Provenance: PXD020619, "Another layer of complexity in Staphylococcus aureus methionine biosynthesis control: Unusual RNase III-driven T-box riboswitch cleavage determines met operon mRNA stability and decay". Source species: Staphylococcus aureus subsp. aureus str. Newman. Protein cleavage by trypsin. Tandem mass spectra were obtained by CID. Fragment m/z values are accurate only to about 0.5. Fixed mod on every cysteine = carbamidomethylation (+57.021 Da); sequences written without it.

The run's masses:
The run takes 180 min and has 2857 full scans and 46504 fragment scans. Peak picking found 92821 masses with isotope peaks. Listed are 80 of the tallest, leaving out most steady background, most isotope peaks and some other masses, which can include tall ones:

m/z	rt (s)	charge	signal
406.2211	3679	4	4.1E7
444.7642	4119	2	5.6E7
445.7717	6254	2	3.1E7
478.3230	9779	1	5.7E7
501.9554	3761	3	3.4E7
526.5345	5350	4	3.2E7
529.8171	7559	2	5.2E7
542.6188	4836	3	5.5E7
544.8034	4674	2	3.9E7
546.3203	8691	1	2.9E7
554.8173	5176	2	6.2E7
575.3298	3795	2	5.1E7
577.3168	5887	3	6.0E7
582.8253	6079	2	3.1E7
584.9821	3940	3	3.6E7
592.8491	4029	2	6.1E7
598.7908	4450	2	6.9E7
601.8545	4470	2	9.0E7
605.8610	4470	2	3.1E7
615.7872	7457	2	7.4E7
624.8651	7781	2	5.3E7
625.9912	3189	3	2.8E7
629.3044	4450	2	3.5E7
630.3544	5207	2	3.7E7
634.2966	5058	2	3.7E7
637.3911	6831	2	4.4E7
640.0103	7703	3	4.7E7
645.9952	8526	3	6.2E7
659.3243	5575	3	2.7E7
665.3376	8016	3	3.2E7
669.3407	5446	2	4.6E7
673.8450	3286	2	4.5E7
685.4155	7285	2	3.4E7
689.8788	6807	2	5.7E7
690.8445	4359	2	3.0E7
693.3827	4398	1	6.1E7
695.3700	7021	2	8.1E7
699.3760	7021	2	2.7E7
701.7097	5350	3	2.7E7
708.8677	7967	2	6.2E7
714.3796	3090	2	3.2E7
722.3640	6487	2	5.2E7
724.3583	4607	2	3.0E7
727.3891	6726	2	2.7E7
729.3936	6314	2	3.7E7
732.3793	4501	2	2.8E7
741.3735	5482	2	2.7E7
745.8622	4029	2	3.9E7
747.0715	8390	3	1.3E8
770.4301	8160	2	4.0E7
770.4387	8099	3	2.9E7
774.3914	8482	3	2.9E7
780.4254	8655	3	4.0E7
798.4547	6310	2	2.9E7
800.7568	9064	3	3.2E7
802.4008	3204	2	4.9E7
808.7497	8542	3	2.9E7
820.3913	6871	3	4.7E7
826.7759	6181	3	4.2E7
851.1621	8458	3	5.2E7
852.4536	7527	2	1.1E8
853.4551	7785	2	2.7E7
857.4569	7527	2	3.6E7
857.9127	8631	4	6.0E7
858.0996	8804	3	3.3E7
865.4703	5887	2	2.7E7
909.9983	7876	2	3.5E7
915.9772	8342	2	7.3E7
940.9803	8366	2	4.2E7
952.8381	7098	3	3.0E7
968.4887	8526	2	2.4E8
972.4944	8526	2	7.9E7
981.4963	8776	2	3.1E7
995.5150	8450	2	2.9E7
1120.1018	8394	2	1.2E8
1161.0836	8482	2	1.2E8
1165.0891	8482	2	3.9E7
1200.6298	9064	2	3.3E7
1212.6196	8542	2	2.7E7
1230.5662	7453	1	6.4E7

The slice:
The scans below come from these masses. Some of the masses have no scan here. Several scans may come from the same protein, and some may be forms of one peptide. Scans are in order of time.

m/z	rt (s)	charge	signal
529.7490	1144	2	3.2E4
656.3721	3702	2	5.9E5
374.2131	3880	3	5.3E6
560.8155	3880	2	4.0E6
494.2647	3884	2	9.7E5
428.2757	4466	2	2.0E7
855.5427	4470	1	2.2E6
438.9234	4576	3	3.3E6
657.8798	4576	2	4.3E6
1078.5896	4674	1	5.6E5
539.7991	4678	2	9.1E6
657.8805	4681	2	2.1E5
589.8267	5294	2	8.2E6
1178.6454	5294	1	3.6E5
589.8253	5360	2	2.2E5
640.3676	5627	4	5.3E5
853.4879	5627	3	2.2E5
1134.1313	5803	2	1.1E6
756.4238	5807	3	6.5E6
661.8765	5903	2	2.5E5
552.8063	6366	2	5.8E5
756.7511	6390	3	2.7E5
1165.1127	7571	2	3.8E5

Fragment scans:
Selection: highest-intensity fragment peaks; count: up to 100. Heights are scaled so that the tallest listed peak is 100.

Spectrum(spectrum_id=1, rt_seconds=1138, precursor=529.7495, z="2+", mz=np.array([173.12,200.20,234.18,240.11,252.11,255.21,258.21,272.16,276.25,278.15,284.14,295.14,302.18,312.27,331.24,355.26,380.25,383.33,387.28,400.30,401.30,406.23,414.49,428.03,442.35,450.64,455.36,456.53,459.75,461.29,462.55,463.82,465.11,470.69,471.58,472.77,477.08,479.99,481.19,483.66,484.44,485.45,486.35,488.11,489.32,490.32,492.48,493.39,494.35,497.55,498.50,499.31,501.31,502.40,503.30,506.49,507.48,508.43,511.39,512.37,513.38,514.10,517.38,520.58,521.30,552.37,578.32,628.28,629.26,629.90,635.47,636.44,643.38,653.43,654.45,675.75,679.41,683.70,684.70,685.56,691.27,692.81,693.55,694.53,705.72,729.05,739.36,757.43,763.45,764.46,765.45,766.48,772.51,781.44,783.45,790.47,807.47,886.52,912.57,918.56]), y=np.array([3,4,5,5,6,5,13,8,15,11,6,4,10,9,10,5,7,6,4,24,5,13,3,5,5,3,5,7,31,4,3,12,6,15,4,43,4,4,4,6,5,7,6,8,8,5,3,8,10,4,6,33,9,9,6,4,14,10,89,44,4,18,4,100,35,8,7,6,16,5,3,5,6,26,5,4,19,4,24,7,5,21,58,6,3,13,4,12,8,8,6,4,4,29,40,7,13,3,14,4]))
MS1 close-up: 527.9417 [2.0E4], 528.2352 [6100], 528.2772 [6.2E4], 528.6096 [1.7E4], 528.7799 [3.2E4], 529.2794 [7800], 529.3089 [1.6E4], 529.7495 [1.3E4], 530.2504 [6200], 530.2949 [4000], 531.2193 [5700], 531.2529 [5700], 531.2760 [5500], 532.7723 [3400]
Peak annotations:
| m/z | ion |
|---|---|
| 276.25 | y2 +EK |
| 552.37 | y4 +FE |
| 653.43 | y5 +T |
| 781.44 | y6 +Q |
| 918.56 | y7 +H |
| 459.75 | y7^2 |
| 278.15 | b3 +[Delta:H(2)C(2)]-GGH |
| 406.23 | b4 +Q |
| 507.48 | b5 +T |
| 783.45 | b7 +FE |
| 912.57 | b8 +E |
| 258.21 | y2-H2O |
| 387.28 | y3-H2O |
| 635.47 | y5-H2O |
| 763.45 | y6-H2O |
| 764.46 | y6-NH3 |
| 520.58 | p-H2O^2 |
Putative IDs:
- [Delta:H(2)C(2)]-GGHQTFEEK (0.80)

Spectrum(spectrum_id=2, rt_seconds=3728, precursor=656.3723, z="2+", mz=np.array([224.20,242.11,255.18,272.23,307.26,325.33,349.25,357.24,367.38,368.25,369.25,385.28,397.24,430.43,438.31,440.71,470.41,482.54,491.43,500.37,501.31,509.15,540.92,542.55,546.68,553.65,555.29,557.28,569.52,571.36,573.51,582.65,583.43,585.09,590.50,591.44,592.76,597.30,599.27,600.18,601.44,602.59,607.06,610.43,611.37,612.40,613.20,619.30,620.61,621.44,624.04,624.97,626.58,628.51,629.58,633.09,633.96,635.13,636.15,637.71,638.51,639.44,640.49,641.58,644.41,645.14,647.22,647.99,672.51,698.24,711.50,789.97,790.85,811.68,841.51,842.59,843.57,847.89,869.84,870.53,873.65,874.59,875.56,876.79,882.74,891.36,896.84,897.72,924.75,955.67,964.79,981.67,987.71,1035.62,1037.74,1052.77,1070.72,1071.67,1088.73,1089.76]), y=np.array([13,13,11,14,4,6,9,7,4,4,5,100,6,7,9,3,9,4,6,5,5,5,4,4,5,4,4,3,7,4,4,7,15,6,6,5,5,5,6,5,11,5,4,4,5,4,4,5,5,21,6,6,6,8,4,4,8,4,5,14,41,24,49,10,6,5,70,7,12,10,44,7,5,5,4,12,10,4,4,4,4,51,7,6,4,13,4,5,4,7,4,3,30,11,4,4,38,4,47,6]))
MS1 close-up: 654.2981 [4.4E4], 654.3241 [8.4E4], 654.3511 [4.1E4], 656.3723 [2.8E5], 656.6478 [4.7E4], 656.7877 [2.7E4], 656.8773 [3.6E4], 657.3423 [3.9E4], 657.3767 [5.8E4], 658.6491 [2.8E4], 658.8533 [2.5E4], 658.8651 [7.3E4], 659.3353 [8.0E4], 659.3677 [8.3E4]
Peak annotations:
| m/z | ion |
|---|---|
| 242.11 | y2 +GR[Label:13C(6)15N(4)] |
| 357.24 | y3 +D |
| 470.41 | y4 +I |
| 640.49 | y6 +GI |
| 711.50 | y7 +A |
| 874.59 | y8 +Y |
| 987.71 | y9 +L |
| 1088.73 | y10 +T |
| 325.33 | b3 +SK[Label:13C(6)15N(2)]T |
| 438.31 | b4 +L |
| 601.44 | b5 +Y |
| 672.51 | b6 +A |
| 842.59 | b8 +GI |
| 955.67 | b9 +I |
| 1070.72 | b10 +D |
| 307.26 | b3-H2O |
| 1052.77 | b10-H2O |
| 573.51 | a5 |
| 224.20 | b2 or y2-H2O |
| 583.43 | y5 or b5-H2O |
| 647.22 | p-H2O^2 |
| 602.59 | b5 13C |
| 641.58 | y6 13C |
| 875.56 | y8 13C |
| 1089.76 | y10 13C |
Putative IDs:
- SK[Label:13C(6)15N(2)]TLYAGIIDGR[Label:13C(6)15N(4)] (0.99)

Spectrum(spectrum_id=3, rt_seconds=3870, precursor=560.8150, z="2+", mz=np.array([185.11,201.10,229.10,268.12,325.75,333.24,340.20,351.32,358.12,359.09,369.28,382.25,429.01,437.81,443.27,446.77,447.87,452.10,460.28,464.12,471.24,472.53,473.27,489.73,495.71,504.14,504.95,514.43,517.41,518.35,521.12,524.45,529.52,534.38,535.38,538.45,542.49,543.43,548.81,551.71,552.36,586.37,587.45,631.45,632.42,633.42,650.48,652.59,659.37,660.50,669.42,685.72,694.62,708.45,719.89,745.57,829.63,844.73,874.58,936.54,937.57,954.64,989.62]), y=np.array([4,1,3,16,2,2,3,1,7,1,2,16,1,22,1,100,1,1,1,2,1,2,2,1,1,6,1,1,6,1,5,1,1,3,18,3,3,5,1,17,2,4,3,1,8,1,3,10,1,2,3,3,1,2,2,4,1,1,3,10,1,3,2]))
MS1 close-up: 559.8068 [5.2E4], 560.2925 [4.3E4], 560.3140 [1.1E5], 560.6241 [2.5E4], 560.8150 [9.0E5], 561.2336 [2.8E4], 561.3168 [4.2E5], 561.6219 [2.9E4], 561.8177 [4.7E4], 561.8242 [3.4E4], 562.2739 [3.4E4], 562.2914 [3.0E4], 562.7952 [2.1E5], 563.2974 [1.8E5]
Peak annotations:
| m/z | ion |
|---|---|
| 185.11 | y1 +R[Label:13C(6)15N(4)] |
| 535.38 | y4 +ALR[Label:13C(6)15N(4)] |
| 268.12 | y4^2 |
| 650.48 | y5 +D |
| 325.75 | y5^2 |
| 382.25 | y6^2 +L |
| 446.77 | y7^2 +E |
| 229.10 | b2 +LD |
| 358.12 | b3 +E |
| 586.37 | b5 +LD |
| 936.54 | b8 +ALR[Label:13C(6)15N(4)] |
| 333.24 | y2-H2O |
| 517.41 | y4-H2O |
| 632.42 | y5-H2O |
| 745.57 | y6-H2O |
| 874.58 | y7-H2O |
| 437.81 | y7-H2O^2 |
| 989.62 | y8-H2O |
| 340.20 | b3-H2O |
| 551.71 | p-H2O^2 |
| 359.09 | b3 13C |
| 937.57 | b8 13C |
Putative IDs:
- LDELDALR[Label:13C(6)15N(4)]R[Label:13C(6)15N(4)] (0.99)

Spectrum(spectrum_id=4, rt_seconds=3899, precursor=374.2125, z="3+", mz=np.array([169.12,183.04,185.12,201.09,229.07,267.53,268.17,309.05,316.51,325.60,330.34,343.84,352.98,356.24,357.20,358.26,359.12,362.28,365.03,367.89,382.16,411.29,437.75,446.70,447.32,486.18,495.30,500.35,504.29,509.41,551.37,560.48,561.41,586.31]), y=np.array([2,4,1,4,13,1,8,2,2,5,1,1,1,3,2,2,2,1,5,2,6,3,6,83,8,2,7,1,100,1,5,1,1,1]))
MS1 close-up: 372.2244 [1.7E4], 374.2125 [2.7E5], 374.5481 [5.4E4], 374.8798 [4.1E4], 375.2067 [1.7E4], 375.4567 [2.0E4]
The same neutral mass as scan 3, in a different charge state and at about the same time. The peaks in common include that scan's b2, b3, y4^2, y5^2, y6^2 and y7^2.
Peak annotations:
| m/z | ion |
|---|---|
| 268.17 | y4^2 |
| 325.60 | y5^2 +D |
| 382.16 | y6^2 +L |
| 446.70 | y7^2 +E |
| 504.29 | y8^2 +D |
| 229.07 | b2 +LD |
| 358.26 | b3 +E |
| 201.09 | a2 |
Putative IDs:
- LDELDALR[Label:13C(6)15N(4)]R[Label:13C(6)15N(4)] (0.99)

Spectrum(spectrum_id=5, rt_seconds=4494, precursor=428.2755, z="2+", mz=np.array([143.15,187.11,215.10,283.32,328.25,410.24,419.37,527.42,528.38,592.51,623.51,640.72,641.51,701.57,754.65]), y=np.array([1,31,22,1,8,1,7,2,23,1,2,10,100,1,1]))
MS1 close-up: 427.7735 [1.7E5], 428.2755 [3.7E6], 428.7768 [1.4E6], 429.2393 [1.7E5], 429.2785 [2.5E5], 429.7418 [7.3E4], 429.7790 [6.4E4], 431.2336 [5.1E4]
Peak annotations:
| m/z | ion |
|---|---|
| 528.38 | y4 |
| 641.51 | y5 +L |
| 215.10 | b2 +TL |
| 328.25 | b3 +L |
| 701.57 | b6 +PLY |
| 187.11 | a2 |
| 419.37 | p-H2O^2 |
Putative IDs:
- TLLPLYK[Label:13C(6)15N(2)] (0.99)

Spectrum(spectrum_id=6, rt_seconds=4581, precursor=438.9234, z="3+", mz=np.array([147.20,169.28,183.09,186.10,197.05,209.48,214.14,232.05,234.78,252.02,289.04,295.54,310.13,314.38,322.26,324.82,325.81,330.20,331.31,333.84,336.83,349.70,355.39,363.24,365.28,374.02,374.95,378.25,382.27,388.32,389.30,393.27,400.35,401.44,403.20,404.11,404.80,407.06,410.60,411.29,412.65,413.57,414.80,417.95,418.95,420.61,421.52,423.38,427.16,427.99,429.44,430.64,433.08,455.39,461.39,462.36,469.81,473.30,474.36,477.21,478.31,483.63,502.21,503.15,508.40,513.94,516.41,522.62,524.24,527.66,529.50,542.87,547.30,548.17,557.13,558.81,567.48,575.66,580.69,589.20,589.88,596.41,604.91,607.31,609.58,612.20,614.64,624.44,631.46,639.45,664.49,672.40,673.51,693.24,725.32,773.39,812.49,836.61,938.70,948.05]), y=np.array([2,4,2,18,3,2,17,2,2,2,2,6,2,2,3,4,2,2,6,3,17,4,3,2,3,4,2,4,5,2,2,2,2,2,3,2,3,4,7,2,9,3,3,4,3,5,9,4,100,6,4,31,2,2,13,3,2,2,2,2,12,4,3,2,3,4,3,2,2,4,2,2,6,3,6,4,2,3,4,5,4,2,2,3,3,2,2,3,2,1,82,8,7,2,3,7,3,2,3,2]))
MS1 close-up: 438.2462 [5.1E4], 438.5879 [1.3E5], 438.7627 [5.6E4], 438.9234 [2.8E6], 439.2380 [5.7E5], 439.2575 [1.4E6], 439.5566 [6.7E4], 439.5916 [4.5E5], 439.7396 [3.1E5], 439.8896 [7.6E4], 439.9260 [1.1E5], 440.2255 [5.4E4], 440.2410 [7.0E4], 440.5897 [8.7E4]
Peak annotations:
| m/z | ion |
|---|---|
| 461.39 | y3 +FER[Label:13C(6)15N(4)] |
| 624.44 | y4 +Y |
| 725.32 | y5 +T |
| 427.16 | y6^2 +Q |
Putative IDs:
- K[Label:13C(6)15N(2)]LVIQTYFER[Label:13C(6)15N(4)] (0.95)

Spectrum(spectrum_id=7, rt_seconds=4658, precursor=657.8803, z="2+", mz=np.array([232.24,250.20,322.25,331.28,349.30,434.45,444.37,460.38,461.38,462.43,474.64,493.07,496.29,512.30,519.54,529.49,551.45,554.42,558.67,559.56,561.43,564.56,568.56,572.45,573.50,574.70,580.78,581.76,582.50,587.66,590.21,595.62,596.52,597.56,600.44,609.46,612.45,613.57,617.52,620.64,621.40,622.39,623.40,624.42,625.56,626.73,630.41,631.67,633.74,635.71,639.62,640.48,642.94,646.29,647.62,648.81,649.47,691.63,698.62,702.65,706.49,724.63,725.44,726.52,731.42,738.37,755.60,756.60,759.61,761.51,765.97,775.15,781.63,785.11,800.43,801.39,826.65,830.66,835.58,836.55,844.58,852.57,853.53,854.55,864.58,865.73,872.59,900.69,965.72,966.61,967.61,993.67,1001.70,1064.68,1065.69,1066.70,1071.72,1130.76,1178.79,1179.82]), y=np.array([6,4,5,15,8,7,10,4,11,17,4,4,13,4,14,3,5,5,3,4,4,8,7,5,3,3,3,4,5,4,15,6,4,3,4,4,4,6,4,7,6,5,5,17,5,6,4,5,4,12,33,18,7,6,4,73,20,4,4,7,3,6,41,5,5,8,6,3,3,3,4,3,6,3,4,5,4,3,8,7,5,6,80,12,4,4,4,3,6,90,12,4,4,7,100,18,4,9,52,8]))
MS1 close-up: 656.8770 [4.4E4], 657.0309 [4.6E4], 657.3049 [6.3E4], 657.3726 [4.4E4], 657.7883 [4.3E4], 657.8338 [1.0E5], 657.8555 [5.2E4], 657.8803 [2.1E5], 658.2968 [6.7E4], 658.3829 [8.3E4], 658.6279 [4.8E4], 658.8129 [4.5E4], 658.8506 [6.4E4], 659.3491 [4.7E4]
Same neutral mass as scan 6, at another charge. Shared peaks include that scan's y3, y4 and y5.
Peak annotations:
| m/z | ion |
|---|---|
| 461.38 | y3 +FER[Label:13C(6)15N(4)] |
| 624.42 | y4 +Y |
| 725.44 | y5 +T |
| 853.53 | y6 +Q |
| 966.61 | y7 +I |
| 1065.69 | y8 +V |
| 1178.79 | y9 +L |
| 590.21 | y9^2 |
| 349.30 | b3 +K[Label:13C(6)15N(2)]LV |
| 462.43 | b4 +I |
| 691.63 | b6 +QT |
| 1001.70 | b8 +YF |
| 1130.76 | b9 +E |
| 835.58 | y6-H2O |
| 232.24 | b2-H2O |
| 331.28 | b3-H2O |
| 572.45 | b5-H2O |
| 434.45 | a4 |
| 826.65 | a7 |
| 444.37 | y3-NH3 or b4-H2O |
| 648.81 | p-H2O^2 |
| 625.56 | y4 13C |
| 726.52 | y5 13C |
| 967.61 | y7 13C |
| 1066.70 | y8 13C |
| 1179.82 | y9 13C |
Putative IDs:
- K[Label:13C(6)15N(2)]LVIQTYFER[Label:13C(6)15N(4)] (0.99)

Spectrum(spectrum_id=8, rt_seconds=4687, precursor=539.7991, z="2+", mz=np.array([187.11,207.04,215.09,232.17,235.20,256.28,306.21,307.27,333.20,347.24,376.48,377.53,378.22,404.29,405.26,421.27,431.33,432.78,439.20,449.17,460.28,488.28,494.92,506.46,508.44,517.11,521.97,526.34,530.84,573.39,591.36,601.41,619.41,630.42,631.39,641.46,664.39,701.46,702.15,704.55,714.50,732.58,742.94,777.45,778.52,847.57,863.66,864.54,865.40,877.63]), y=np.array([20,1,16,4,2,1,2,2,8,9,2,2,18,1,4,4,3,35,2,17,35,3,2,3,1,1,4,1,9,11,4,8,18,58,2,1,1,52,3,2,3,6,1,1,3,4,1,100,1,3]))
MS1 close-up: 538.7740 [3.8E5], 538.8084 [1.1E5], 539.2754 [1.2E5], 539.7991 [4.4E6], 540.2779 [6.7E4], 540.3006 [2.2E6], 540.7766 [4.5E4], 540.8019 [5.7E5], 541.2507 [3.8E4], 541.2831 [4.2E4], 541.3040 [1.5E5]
Peak annotations:
| m/z | ion |
|---|---|
| 232.17 | y2 +GR |
| 347.24 | y3 +D |
| 460.28 | y4 +I |
| 573.39 | y5 +I |
| 630.42 | y6 +G |
| 701.46 | y7 +A |
| 864.54 | y8 +Y |
| 432.78 | y8^2 |
| 378.22 | b3 +TLY |
| 449.17 | b4 +A |
| 506.46 | b5 +G |
| 619.41 | b6 +I |
| 732.58 | b7 +I |
| 431.33 | b4-H2O |
| 488.28 | b5-H2O |
| 601.41 | b6-H2O |
| 714.50 | b7-H2O |
| 187.11 | a2 |
| 421.27 | a4 |
| 591.36 | a6 |
| 704.55 | a7 |
| 215.09 | b2 or y2-NH3 |
| 530.84 | p-H2O^2 |
| 631.39 | y6 13C |
| 865.40 | y8 13C |
Putative IDs:
- TLYAGIIDGR (0.99)

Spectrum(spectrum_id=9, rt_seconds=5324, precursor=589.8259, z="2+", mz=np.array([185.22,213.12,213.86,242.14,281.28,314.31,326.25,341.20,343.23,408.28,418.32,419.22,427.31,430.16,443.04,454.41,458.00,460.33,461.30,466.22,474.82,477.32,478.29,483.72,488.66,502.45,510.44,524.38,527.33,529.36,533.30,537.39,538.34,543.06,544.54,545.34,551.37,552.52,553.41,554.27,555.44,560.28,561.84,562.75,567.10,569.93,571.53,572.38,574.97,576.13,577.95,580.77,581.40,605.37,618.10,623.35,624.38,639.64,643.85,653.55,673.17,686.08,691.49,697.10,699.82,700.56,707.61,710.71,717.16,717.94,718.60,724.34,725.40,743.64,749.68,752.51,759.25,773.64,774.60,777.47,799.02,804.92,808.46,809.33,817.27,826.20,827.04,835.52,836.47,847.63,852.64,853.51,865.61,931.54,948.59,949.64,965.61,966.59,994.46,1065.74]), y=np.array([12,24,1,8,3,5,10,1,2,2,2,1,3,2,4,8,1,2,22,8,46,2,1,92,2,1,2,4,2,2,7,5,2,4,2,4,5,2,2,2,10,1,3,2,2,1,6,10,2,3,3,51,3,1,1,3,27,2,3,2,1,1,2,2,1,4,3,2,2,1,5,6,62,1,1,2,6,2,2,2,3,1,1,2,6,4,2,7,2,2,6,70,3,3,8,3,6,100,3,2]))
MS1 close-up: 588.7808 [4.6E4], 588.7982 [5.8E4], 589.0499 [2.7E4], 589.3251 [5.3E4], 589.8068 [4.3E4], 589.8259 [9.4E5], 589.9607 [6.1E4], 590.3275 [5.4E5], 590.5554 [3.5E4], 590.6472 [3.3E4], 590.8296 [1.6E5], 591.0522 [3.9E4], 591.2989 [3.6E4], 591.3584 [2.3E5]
Compared with scan 7, the neutral mass is about 136.11 Da lighter. The peaks in common include scan 7's y3, y4, y5, y6 and y7. Shifted by that mass: scan 7's b3 to 213.12 (b2 here), b4 to 326.25 (b3 here), b6 to 555.44 (b5 here), b8 to 865.61 (b7 here).
Peak annotations:
| m/z | ion |
|---|---|
| 314.31 | y2 +ER[Label:13C(6)15N(4)] |
| 461.30 | y3 +F |
| 624.38 | y4 +Y |
| 725.40 | y5 +T |
| 853.51 | y6 +Q |
| 427.31 | y6^2 |
| 966.59 | y7 +I |
| 483.72 | y7^2 |
| 213.12 | b2 +LV |
| 326.25 | b3 +I |
| 454.41 | b4 +Q |
| 555.44 | b5 +T |
| 718.60 | b6 +Y |
| 865.61 | b7 +F |
| 835.52 | y6-H2O |
| 948.59 | y7-H2O |
| 474.82 | y7-H2O^2 |
| 537.39 | b5-H2O |
| 700.56 | b6-H2O |
| 185.22 | y1 or a2 |
| 580.77 | p-H2O^2 |
| 949.64 | y7-H2O 13C |
Putative IDs:
- LVIQTYFER[Label:13C(6)15N(4)] (0.99)

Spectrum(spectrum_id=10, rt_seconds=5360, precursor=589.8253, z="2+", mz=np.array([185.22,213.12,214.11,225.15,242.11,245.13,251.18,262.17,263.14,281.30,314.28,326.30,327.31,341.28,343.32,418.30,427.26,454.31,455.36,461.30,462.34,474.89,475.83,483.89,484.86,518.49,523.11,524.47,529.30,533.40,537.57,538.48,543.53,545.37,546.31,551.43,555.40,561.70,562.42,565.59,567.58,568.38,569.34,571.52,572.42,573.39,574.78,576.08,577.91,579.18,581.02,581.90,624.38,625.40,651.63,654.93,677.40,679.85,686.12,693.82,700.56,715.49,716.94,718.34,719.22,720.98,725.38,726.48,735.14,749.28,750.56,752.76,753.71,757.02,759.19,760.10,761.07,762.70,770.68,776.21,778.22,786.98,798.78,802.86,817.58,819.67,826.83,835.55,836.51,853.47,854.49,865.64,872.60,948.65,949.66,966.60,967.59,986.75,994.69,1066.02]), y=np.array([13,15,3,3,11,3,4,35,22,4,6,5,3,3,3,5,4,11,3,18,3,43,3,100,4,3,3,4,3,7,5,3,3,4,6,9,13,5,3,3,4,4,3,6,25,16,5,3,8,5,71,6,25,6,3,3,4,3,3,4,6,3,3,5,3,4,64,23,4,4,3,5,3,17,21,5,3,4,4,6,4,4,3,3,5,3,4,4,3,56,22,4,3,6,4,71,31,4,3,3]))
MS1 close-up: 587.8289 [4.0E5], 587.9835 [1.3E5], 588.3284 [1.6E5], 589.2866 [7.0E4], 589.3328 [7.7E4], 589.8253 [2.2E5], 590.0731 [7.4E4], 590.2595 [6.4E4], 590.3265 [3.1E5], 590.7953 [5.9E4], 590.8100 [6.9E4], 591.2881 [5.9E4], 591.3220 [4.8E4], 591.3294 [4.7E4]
Same precursor as scan 9. The peaks in common include scan 9's b5, y2, y3, y4, y5, y6, y7 and y7^2.
Peak annotations:
| m/z | ion |
|---|---|
| 314.28 | y2 +ER[Label:13C(6)15N(4)] |
| 461.30 | y3 +F |
| 624.38 | y4 +Y |
| 725.38 | y5 +T |
| 853.47 | y6 +Q |
| 966.60 | y7 +I |
| 483.89 | y7^2 |
| 213.12 | b2 +LV |
| 326.30 | b3 +I |
| 454.31 | b4 +Q |
| 555.40 | b5 +T |
| 835.55 | y6-H2O |
| 474.89 | y7-H2O^2 |
| 185.22 | y1 or a2 |
| 581.02 | p-H2O^2 |
| 455.36 | b4 13C |
| 462.34 | y3 13C |
| 625.40 | y4 13C |
| 726.48 | y5 13C |
| 854.49 | y6 13C |
| 967.59 | y7 13C |
Putative IDs:
- LVIQTYFER[Label:13C(6)15N(4)] (0.99)

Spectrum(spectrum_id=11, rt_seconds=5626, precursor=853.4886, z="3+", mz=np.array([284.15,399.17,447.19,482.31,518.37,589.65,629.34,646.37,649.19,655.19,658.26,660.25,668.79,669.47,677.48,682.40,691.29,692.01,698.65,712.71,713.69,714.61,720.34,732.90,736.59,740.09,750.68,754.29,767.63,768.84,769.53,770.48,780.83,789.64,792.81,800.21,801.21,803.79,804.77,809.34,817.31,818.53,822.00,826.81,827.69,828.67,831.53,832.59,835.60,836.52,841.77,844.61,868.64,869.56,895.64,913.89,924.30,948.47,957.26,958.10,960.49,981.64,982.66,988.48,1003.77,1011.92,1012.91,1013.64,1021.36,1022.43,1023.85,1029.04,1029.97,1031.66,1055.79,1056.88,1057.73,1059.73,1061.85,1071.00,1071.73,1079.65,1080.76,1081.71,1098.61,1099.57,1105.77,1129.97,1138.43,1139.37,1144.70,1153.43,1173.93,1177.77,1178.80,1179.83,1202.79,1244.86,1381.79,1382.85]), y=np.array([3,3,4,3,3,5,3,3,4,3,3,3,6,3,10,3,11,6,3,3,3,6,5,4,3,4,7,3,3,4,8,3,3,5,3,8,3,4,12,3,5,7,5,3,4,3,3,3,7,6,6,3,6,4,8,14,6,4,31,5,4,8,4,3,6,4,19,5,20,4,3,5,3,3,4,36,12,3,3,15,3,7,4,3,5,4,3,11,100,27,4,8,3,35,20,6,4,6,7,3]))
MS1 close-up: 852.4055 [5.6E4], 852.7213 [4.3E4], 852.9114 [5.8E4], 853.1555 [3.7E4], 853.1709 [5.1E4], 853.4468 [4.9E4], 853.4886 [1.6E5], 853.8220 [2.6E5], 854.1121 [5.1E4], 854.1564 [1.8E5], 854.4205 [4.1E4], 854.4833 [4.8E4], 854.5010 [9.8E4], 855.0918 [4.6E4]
Peak annotations:
| m/z | ion |
|---|---|
| 769.53 | y7 |
| 868.64 | y8 +V |
| 981.64 | y9 +I |
| 1177.77 | y11 +PV |
| 800.21 | y15^2 |
| 913.89 | y17^2 +LN |
| 957.26 | y18^2 +S |
| 1021.36 | y19^2 +Q |
| 1056.88 | y20^2 +A |
| 1138.43 | y21^2 +Y |
| 804.77 | y22^3 +K[Label:13C(6)15N(2)] |
| 284.15 | b2 +FK[Label:13C(6)15N(2)] |
| 447.19 | b3 +Y |
| 518.37 | b4 +A |
| 646.37 | b5 +Q |
| 960.49 | b8 +SLN |
| 1059.73 | b9 +V |
| 1381.79 | b12 +NAH |
| 691.29 | b12^2 |
| 895.64 | b16^2 |
| 1129.97 | y21-NH3^2 |
| 1071.00 | b20-H2O^2 or b20-NH3^2 |
| 770.48 | y7 13C |
| 869.56 | y8 13C |
| 982.66 | y9 13C |
| 1178.80 | y11 13C |
| 1382.85 | b12 13C |
Putative IDs:
- FK[Label:13C(6)15N(2)]YAQSLNVNAHPVIVGPITFVK[Label:13C(6)15N(2)] (0.99)

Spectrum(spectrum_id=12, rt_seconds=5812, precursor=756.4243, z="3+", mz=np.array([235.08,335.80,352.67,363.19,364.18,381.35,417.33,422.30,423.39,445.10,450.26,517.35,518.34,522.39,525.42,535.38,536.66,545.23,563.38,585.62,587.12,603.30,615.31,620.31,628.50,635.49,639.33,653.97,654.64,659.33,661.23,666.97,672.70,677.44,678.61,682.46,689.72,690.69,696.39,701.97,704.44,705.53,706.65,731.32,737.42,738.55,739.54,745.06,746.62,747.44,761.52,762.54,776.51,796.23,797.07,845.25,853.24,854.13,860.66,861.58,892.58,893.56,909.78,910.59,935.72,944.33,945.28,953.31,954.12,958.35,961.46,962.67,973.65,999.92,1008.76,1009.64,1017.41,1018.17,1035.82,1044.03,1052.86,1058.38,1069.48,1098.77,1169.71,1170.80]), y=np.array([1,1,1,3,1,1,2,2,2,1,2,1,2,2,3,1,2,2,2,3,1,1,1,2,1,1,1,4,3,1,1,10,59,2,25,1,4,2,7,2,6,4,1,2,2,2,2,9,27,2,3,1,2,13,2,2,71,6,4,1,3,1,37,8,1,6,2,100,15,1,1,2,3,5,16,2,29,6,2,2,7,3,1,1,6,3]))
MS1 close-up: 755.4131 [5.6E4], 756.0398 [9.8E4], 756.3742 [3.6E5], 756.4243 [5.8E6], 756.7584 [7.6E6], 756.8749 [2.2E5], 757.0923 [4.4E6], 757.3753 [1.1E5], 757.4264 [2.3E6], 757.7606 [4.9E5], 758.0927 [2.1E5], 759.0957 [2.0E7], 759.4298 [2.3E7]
Peak annotations:
| m/z | ion |
|---|---|
| 761.52 | y7 |
| 860.66 | y8 +V |
| 973.65 | y9 +I |
| 1169.71 | y11 +PV |
| 585.62 | y11^2 |
| 653.97 | y12^2 +H |
| 689.72 | y13^2 +A |
| 746.62 | y14^2 +N |
| 796.23 | y15^2 +V |
| 853.24 | y16^2 +N |
| 909.78 | y17^2 +L |
| 953.31 | y18^2 +S |
| 1017.41 | y19^2 +Q |
| 678.61 | y19^3 |
| 363.19 | b3 +YAQ |
| 450.26 | b4 +S |
| 563.38 | b5 +L |
| 776.51 | b7 +NV |
| 672.70 | y19-H2O^3 |
| 745.06 | b14-H2O^2 |
| 762.54 | y7 13C |
| 861.58 | y8 13C |
| 1170.80 | y11 13C |
Putative IDs:
- YAQSLNVNAHPVIVGPITFVK (0.99)

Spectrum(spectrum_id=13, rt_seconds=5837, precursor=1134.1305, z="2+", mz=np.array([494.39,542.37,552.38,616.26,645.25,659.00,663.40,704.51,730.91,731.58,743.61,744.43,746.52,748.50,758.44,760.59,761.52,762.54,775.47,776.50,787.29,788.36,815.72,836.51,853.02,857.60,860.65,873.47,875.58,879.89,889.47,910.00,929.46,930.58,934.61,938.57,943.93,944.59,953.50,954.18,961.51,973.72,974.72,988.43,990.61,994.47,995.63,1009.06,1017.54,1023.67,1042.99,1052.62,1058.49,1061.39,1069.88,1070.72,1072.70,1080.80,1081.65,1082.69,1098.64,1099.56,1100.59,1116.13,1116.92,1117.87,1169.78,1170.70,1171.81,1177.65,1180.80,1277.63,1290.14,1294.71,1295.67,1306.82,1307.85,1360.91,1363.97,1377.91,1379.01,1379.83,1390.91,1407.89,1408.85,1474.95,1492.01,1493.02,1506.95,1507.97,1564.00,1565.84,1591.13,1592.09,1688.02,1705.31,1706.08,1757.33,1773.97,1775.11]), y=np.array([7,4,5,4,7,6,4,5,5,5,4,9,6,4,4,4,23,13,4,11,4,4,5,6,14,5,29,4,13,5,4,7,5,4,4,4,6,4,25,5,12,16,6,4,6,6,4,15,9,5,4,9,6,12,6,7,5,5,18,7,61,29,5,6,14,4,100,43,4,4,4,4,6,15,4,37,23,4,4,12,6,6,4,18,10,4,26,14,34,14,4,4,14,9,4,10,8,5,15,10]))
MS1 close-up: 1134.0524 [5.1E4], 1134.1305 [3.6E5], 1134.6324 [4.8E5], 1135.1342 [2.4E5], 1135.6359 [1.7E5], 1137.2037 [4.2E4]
Same neutral mass as scan 12, at another charge and at about the same time. Shared peaks include that scan's b7, y7, y8, y9, y11, y14^2, y16^2 and y18^2.
Peak annotations:
| m/z | ion |
|---|---|
| 494.39 | y4 |
| 704.51 | y6 +PI |
| 761.52 | y7 +G |
| 860.65 | y8 +V |
| 973.72 | y9 +I |
| 1072.70 | y10 +V |
| 1169.78 | y11 +P |
| 1306.82 | y12 +H |
| 1377.91 | y13 +A |
| 1492.01 | y14 +N |
| 746.52 | y14^2 |
| 1591.13 | y15 +V |
| 853.02 | y16^2 +N |
| 953.50 | y18^2 +SL |
| 776.50 | b7 |
| 961.51 | b9 +NA |
| 1098.64 | b10 +H |
| 1294.71 | b12 +PV |
| 1407.89 | b13 +I |
| 1506.95 | b14 +V |
| 1564.00 | b15 +G |
| 1773.97 | b17 +PI |
| 1061.39 | b20^2 +TFV |
| 743.61 | y7-H2O |
| 1360.91 | y13-NH3 |
| 1474.95 | y14-NH3 |
| 1688.02 | y16-NH3 |
| 758.44 | b7-H2O |
| 873.47 | b8-NH3 |
| 944.59 | b9-NH3 |
| 1081.65 | b10-NH3 |
| 1177.65 | b11-H2O |
| 1390.91 | b13-NH3 |
| 748.50 | a7 |
| 762.54 | y7 13C |
| 974.72 | y9 13C |
| 1082.69 | b10-NH3 13C |
| 1099.56 | b10 13C |
| 1170.70 | y11 13C |
| 1295.67 | b12 13C |
| 1307.85 | y12 13C |
| 1379.01 | y13 13C |
| 1408.85 | b13 13C |
| 1493.02 | y14 13C |
| 1507.97 | b14 13C |
| 1592.09 | y15 13C |
| 1775.11 | b17 13C |
Putative IDs:
- YAQSLNVNAHPVIVGPITFVK (0.99)

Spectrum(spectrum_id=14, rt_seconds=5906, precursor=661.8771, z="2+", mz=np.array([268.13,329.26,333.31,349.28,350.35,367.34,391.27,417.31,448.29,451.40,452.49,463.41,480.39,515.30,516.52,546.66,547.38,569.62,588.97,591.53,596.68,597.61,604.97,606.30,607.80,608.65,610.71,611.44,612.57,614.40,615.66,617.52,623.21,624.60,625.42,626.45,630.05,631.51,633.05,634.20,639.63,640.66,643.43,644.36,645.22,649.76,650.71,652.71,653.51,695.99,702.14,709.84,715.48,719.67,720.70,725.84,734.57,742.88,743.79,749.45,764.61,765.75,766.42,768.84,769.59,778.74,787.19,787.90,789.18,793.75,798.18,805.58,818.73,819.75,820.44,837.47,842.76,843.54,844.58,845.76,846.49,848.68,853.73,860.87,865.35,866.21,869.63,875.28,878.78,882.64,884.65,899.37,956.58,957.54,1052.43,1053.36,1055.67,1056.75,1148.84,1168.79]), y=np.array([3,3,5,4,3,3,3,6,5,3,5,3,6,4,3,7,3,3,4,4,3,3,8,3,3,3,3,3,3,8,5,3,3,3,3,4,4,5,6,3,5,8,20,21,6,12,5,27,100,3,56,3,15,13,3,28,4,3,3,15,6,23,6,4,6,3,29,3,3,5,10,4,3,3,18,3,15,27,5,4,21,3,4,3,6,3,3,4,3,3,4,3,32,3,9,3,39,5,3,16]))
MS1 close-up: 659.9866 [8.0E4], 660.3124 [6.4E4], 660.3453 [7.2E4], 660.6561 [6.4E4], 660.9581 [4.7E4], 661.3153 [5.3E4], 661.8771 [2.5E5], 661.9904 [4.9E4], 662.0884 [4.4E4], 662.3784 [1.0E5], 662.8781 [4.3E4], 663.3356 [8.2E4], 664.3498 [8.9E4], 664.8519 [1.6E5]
Peak annotations:
| m/z | ion |
|---|---|
| 451.40 | y3 +FER |
| 614.40 | y4 +Y |
| 715.48 | y5 +T |
| 843.54 | y6 +Q |
| 956.58 | y7 +I |
| 1055.67 | y8 +V |
| 1168.79 | y9 +L |
| 367.34 | b3 +[Delta:H(2)C(2)]-KLV |
| 480.39 | b4 +I |
| 1148.84 | b9 |
| 463.41 | b4-NH3 |
| 591.53 | b5-NH3 |
| 452.49 | a4 |
| 844.58 | y6 13C |
| 957.54 | y7 13C |
| 1056.75 | y8 13C |
Putative IDs:
- [Delta:H(2)C(2)]-KLVIQTYFER (0.85)

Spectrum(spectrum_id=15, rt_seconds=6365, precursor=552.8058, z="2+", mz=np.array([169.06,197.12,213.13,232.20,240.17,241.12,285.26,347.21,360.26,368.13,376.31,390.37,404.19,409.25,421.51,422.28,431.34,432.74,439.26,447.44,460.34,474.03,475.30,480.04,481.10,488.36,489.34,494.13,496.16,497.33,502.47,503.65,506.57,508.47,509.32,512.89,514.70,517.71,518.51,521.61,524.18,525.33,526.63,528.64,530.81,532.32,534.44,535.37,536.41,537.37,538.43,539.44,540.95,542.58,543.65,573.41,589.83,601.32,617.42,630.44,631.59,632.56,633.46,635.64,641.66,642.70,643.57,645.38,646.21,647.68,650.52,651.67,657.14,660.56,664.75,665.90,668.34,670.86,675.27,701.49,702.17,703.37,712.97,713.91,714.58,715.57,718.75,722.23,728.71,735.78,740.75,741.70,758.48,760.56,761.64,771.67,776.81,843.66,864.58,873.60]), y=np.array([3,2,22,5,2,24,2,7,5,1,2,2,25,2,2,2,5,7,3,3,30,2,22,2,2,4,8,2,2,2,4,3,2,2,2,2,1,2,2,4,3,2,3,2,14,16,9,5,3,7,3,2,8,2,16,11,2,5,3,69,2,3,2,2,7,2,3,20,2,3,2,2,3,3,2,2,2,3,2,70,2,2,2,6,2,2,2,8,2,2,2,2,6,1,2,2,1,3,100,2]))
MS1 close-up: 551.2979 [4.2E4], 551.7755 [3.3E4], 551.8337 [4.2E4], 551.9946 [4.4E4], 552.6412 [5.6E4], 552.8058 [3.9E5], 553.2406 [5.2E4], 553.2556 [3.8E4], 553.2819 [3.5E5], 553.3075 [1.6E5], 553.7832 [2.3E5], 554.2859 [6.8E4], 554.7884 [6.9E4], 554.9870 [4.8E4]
Against scan 8, this peptide measures about 26.01 Da heavier. Recurring here: scan 8's y2, y3, y4, y5, y6, y7 and y8. Moved by the same mass: that scan's b3 to 404.19, b4 to 475.30, b5 to 532.32, b6 to 645.38, b7 to 758.48.
Peak annotations:
| m/z | ion |
|---|---|
| 232.20 | y2 +GR |
| 347.21 | y3 +D |
| 460.34 | y4 +I |
| 573.41 | y5 +I |
| 630.44 | y6 +G |
| 701.49 | y7 +A |
| 864.58 | y8 +Y |
| 241.12 | b2 +[Delta:H(2)C(2)]-TL |
| 404.19 | b3 +Y |
| 475.30 | b4 +A |
| 532.32 | b5 +G |
| 645.38 | b6 +I |
| 758.48 | b7 +I |
| 213.13 | a2 |
| 617.42 | a6 |
| 543.65 | p-H2O^2 |
| 631.59 | y6 13C |
| 646.21 | b6 13C |
Putative IDs:
- [Delta:H(2)C(2)]-TLYAGIIDGR (0.90)

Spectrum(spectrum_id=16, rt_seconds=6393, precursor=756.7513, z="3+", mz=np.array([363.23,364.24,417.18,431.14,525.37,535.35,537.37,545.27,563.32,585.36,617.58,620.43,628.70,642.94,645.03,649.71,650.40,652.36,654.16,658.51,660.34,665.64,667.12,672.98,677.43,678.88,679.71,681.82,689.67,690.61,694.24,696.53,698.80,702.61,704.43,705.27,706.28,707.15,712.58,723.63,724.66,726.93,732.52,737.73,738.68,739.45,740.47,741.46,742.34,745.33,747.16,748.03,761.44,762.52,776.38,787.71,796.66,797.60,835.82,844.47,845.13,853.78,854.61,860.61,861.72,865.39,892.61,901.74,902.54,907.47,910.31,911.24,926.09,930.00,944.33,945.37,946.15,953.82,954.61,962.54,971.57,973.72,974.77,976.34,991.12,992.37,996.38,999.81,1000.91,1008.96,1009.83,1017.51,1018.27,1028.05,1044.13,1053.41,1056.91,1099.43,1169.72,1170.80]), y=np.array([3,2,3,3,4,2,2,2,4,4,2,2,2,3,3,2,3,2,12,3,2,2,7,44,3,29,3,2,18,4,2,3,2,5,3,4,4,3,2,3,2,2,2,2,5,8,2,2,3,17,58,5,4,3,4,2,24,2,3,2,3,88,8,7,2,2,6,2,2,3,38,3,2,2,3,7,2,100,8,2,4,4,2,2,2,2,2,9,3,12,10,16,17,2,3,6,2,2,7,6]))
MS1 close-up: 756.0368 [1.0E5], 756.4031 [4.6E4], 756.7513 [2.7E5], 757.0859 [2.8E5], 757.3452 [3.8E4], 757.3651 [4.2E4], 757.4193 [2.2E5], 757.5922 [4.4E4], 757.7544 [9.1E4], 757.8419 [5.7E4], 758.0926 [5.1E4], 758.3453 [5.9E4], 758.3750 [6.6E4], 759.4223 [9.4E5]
Relative to scan 12, the neutral mass is about 0.98 Da heavier. Recurring here: scan 12's y8, y9, y11, y12^2, y13^2, y15^2, y19^2 and y19^3.
Peak annotations:
| m/z | ion |
|---|---|
| 704.43 | y6 |
| 761.44 | y7 +G |
| 860.61 | y8 +V |
| 973.72 | y9 +I |
| 1169.72 | y11 +PV |
| 654.16 | y12^2 +H |
| 689.67 | y13^2 +A |
| 747.16 | y14^2 +N[Deamidated] |
| 796.66 | y15^2 +V |
| 853.78 | y16^2 +N |
| 910.31 | y17^2 +L |
| 953.82 | y18^2 +S |
| 1017.51 | y19^2 +Q |
| 678.88 | y19^3 |
| 363.23 | b3 +YAQ |
| 563.32 | b5 +SL |
| 677.43 | b6 +N |
| 776.38 | b7 +V |
| 962.54 | b9 +N[Deamidated]A |
| 672.98 | y19-H2O^3 |
| 745.33 | b14-H2O^2 |
| 1008.96 | y19-H2O^2 or y19-NH3^2 |
| 861.72 | y8 13C |
| 974.77 | y9 13C |
| 1170.80 | y11 13C |
Putative IDs:
- YAQSLNVN[Deamidated]AHPVIVGPITFVK (0.95)

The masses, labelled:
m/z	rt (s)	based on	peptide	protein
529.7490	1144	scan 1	[Delta:H(2)C(2)]-GGHQTFEEK (uncertain)	metE, if the peptide is right
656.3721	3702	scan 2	SK[Label:13C(6)15N(2)]TLYAGIIDGR[Label:13C(6)15N(4)]	metE
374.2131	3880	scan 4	LDELDALR[Label:13C(6)15N(4)]R[Label:13C(6)15N(4)]	metE
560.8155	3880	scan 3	LDELDALR[Label:13C(6)15N(4)]R[Label:13C(6)15N(4)]	metE
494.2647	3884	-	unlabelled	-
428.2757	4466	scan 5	TLLPLYK[Label:13C(6)15N(2)]	metE
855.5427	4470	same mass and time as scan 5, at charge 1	TLLPLYK[Label:13C(6)15N(2)]	metE
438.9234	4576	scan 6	K[Label:13C(6)15N(2)]LVIQTYFER[Label:13C(6)15N(4)]	metE
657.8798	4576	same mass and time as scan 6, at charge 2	K[Label:13C(6)15N(2)]LVIQTYFER[Label:13C(6)15N(4)]	metE
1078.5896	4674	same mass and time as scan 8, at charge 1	TLYAGIIDGR	metE
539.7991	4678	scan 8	TLYAGIIDGR	metE
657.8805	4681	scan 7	K[Label:13C(6)15N(2)]LVIQTYFER[Label:13C(6)15N(4)]	metE
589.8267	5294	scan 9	LVIQTYFER[Label:13C(6)15N(4)]	metE
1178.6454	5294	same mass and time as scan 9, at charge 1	LVIQTYFER[Label:13C(6)15N(4)]	metE
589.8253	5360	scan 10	LVIQTYFER[Label:13C(6)15N(4)]	metE
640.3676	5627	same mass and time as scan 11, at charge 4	FK[Label:13C(6)15N(2)]YAQSLNVNAHPVIVGPITFVK[Label:13C(6)15N(2)]	metE
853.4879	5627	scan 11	FK[Label:13C(6)15N(2)]YAQSLNVNAHPVIVGPITFVK[Label:13C(6)15N(2)]	metE
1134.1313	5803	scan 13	YAQSLNVNAHPVIVGPITFVK	metE
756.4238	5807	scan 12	YAQSLNVNAHPVIVGPITFVK	metE
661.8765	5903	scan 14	[Delta:H(2)C(2)]-KLVIQTYFER	metE
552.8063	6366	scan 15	[Delta:H(2)C(2)]-TLYAGIIDGR	metE
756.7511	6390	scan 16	YAQSLNVN[Deamidated]AHPVIVGPITFVK	metE
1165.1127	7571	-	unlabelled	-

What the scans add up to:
- Scans 2, 3, 4, 5, 6, 7, 8, 9, 10, 11, 12, 13, 14, 15 and 16: 8 peptides of 5-methyltetrahydropteroyltriglutamate--homocysteine methyltransferase (metE, A6QE38). These scans cover residues 141-163, 178-184, 232-241, 278-289 and 348-356 of its 742 residues. Scan 1 may belong here too.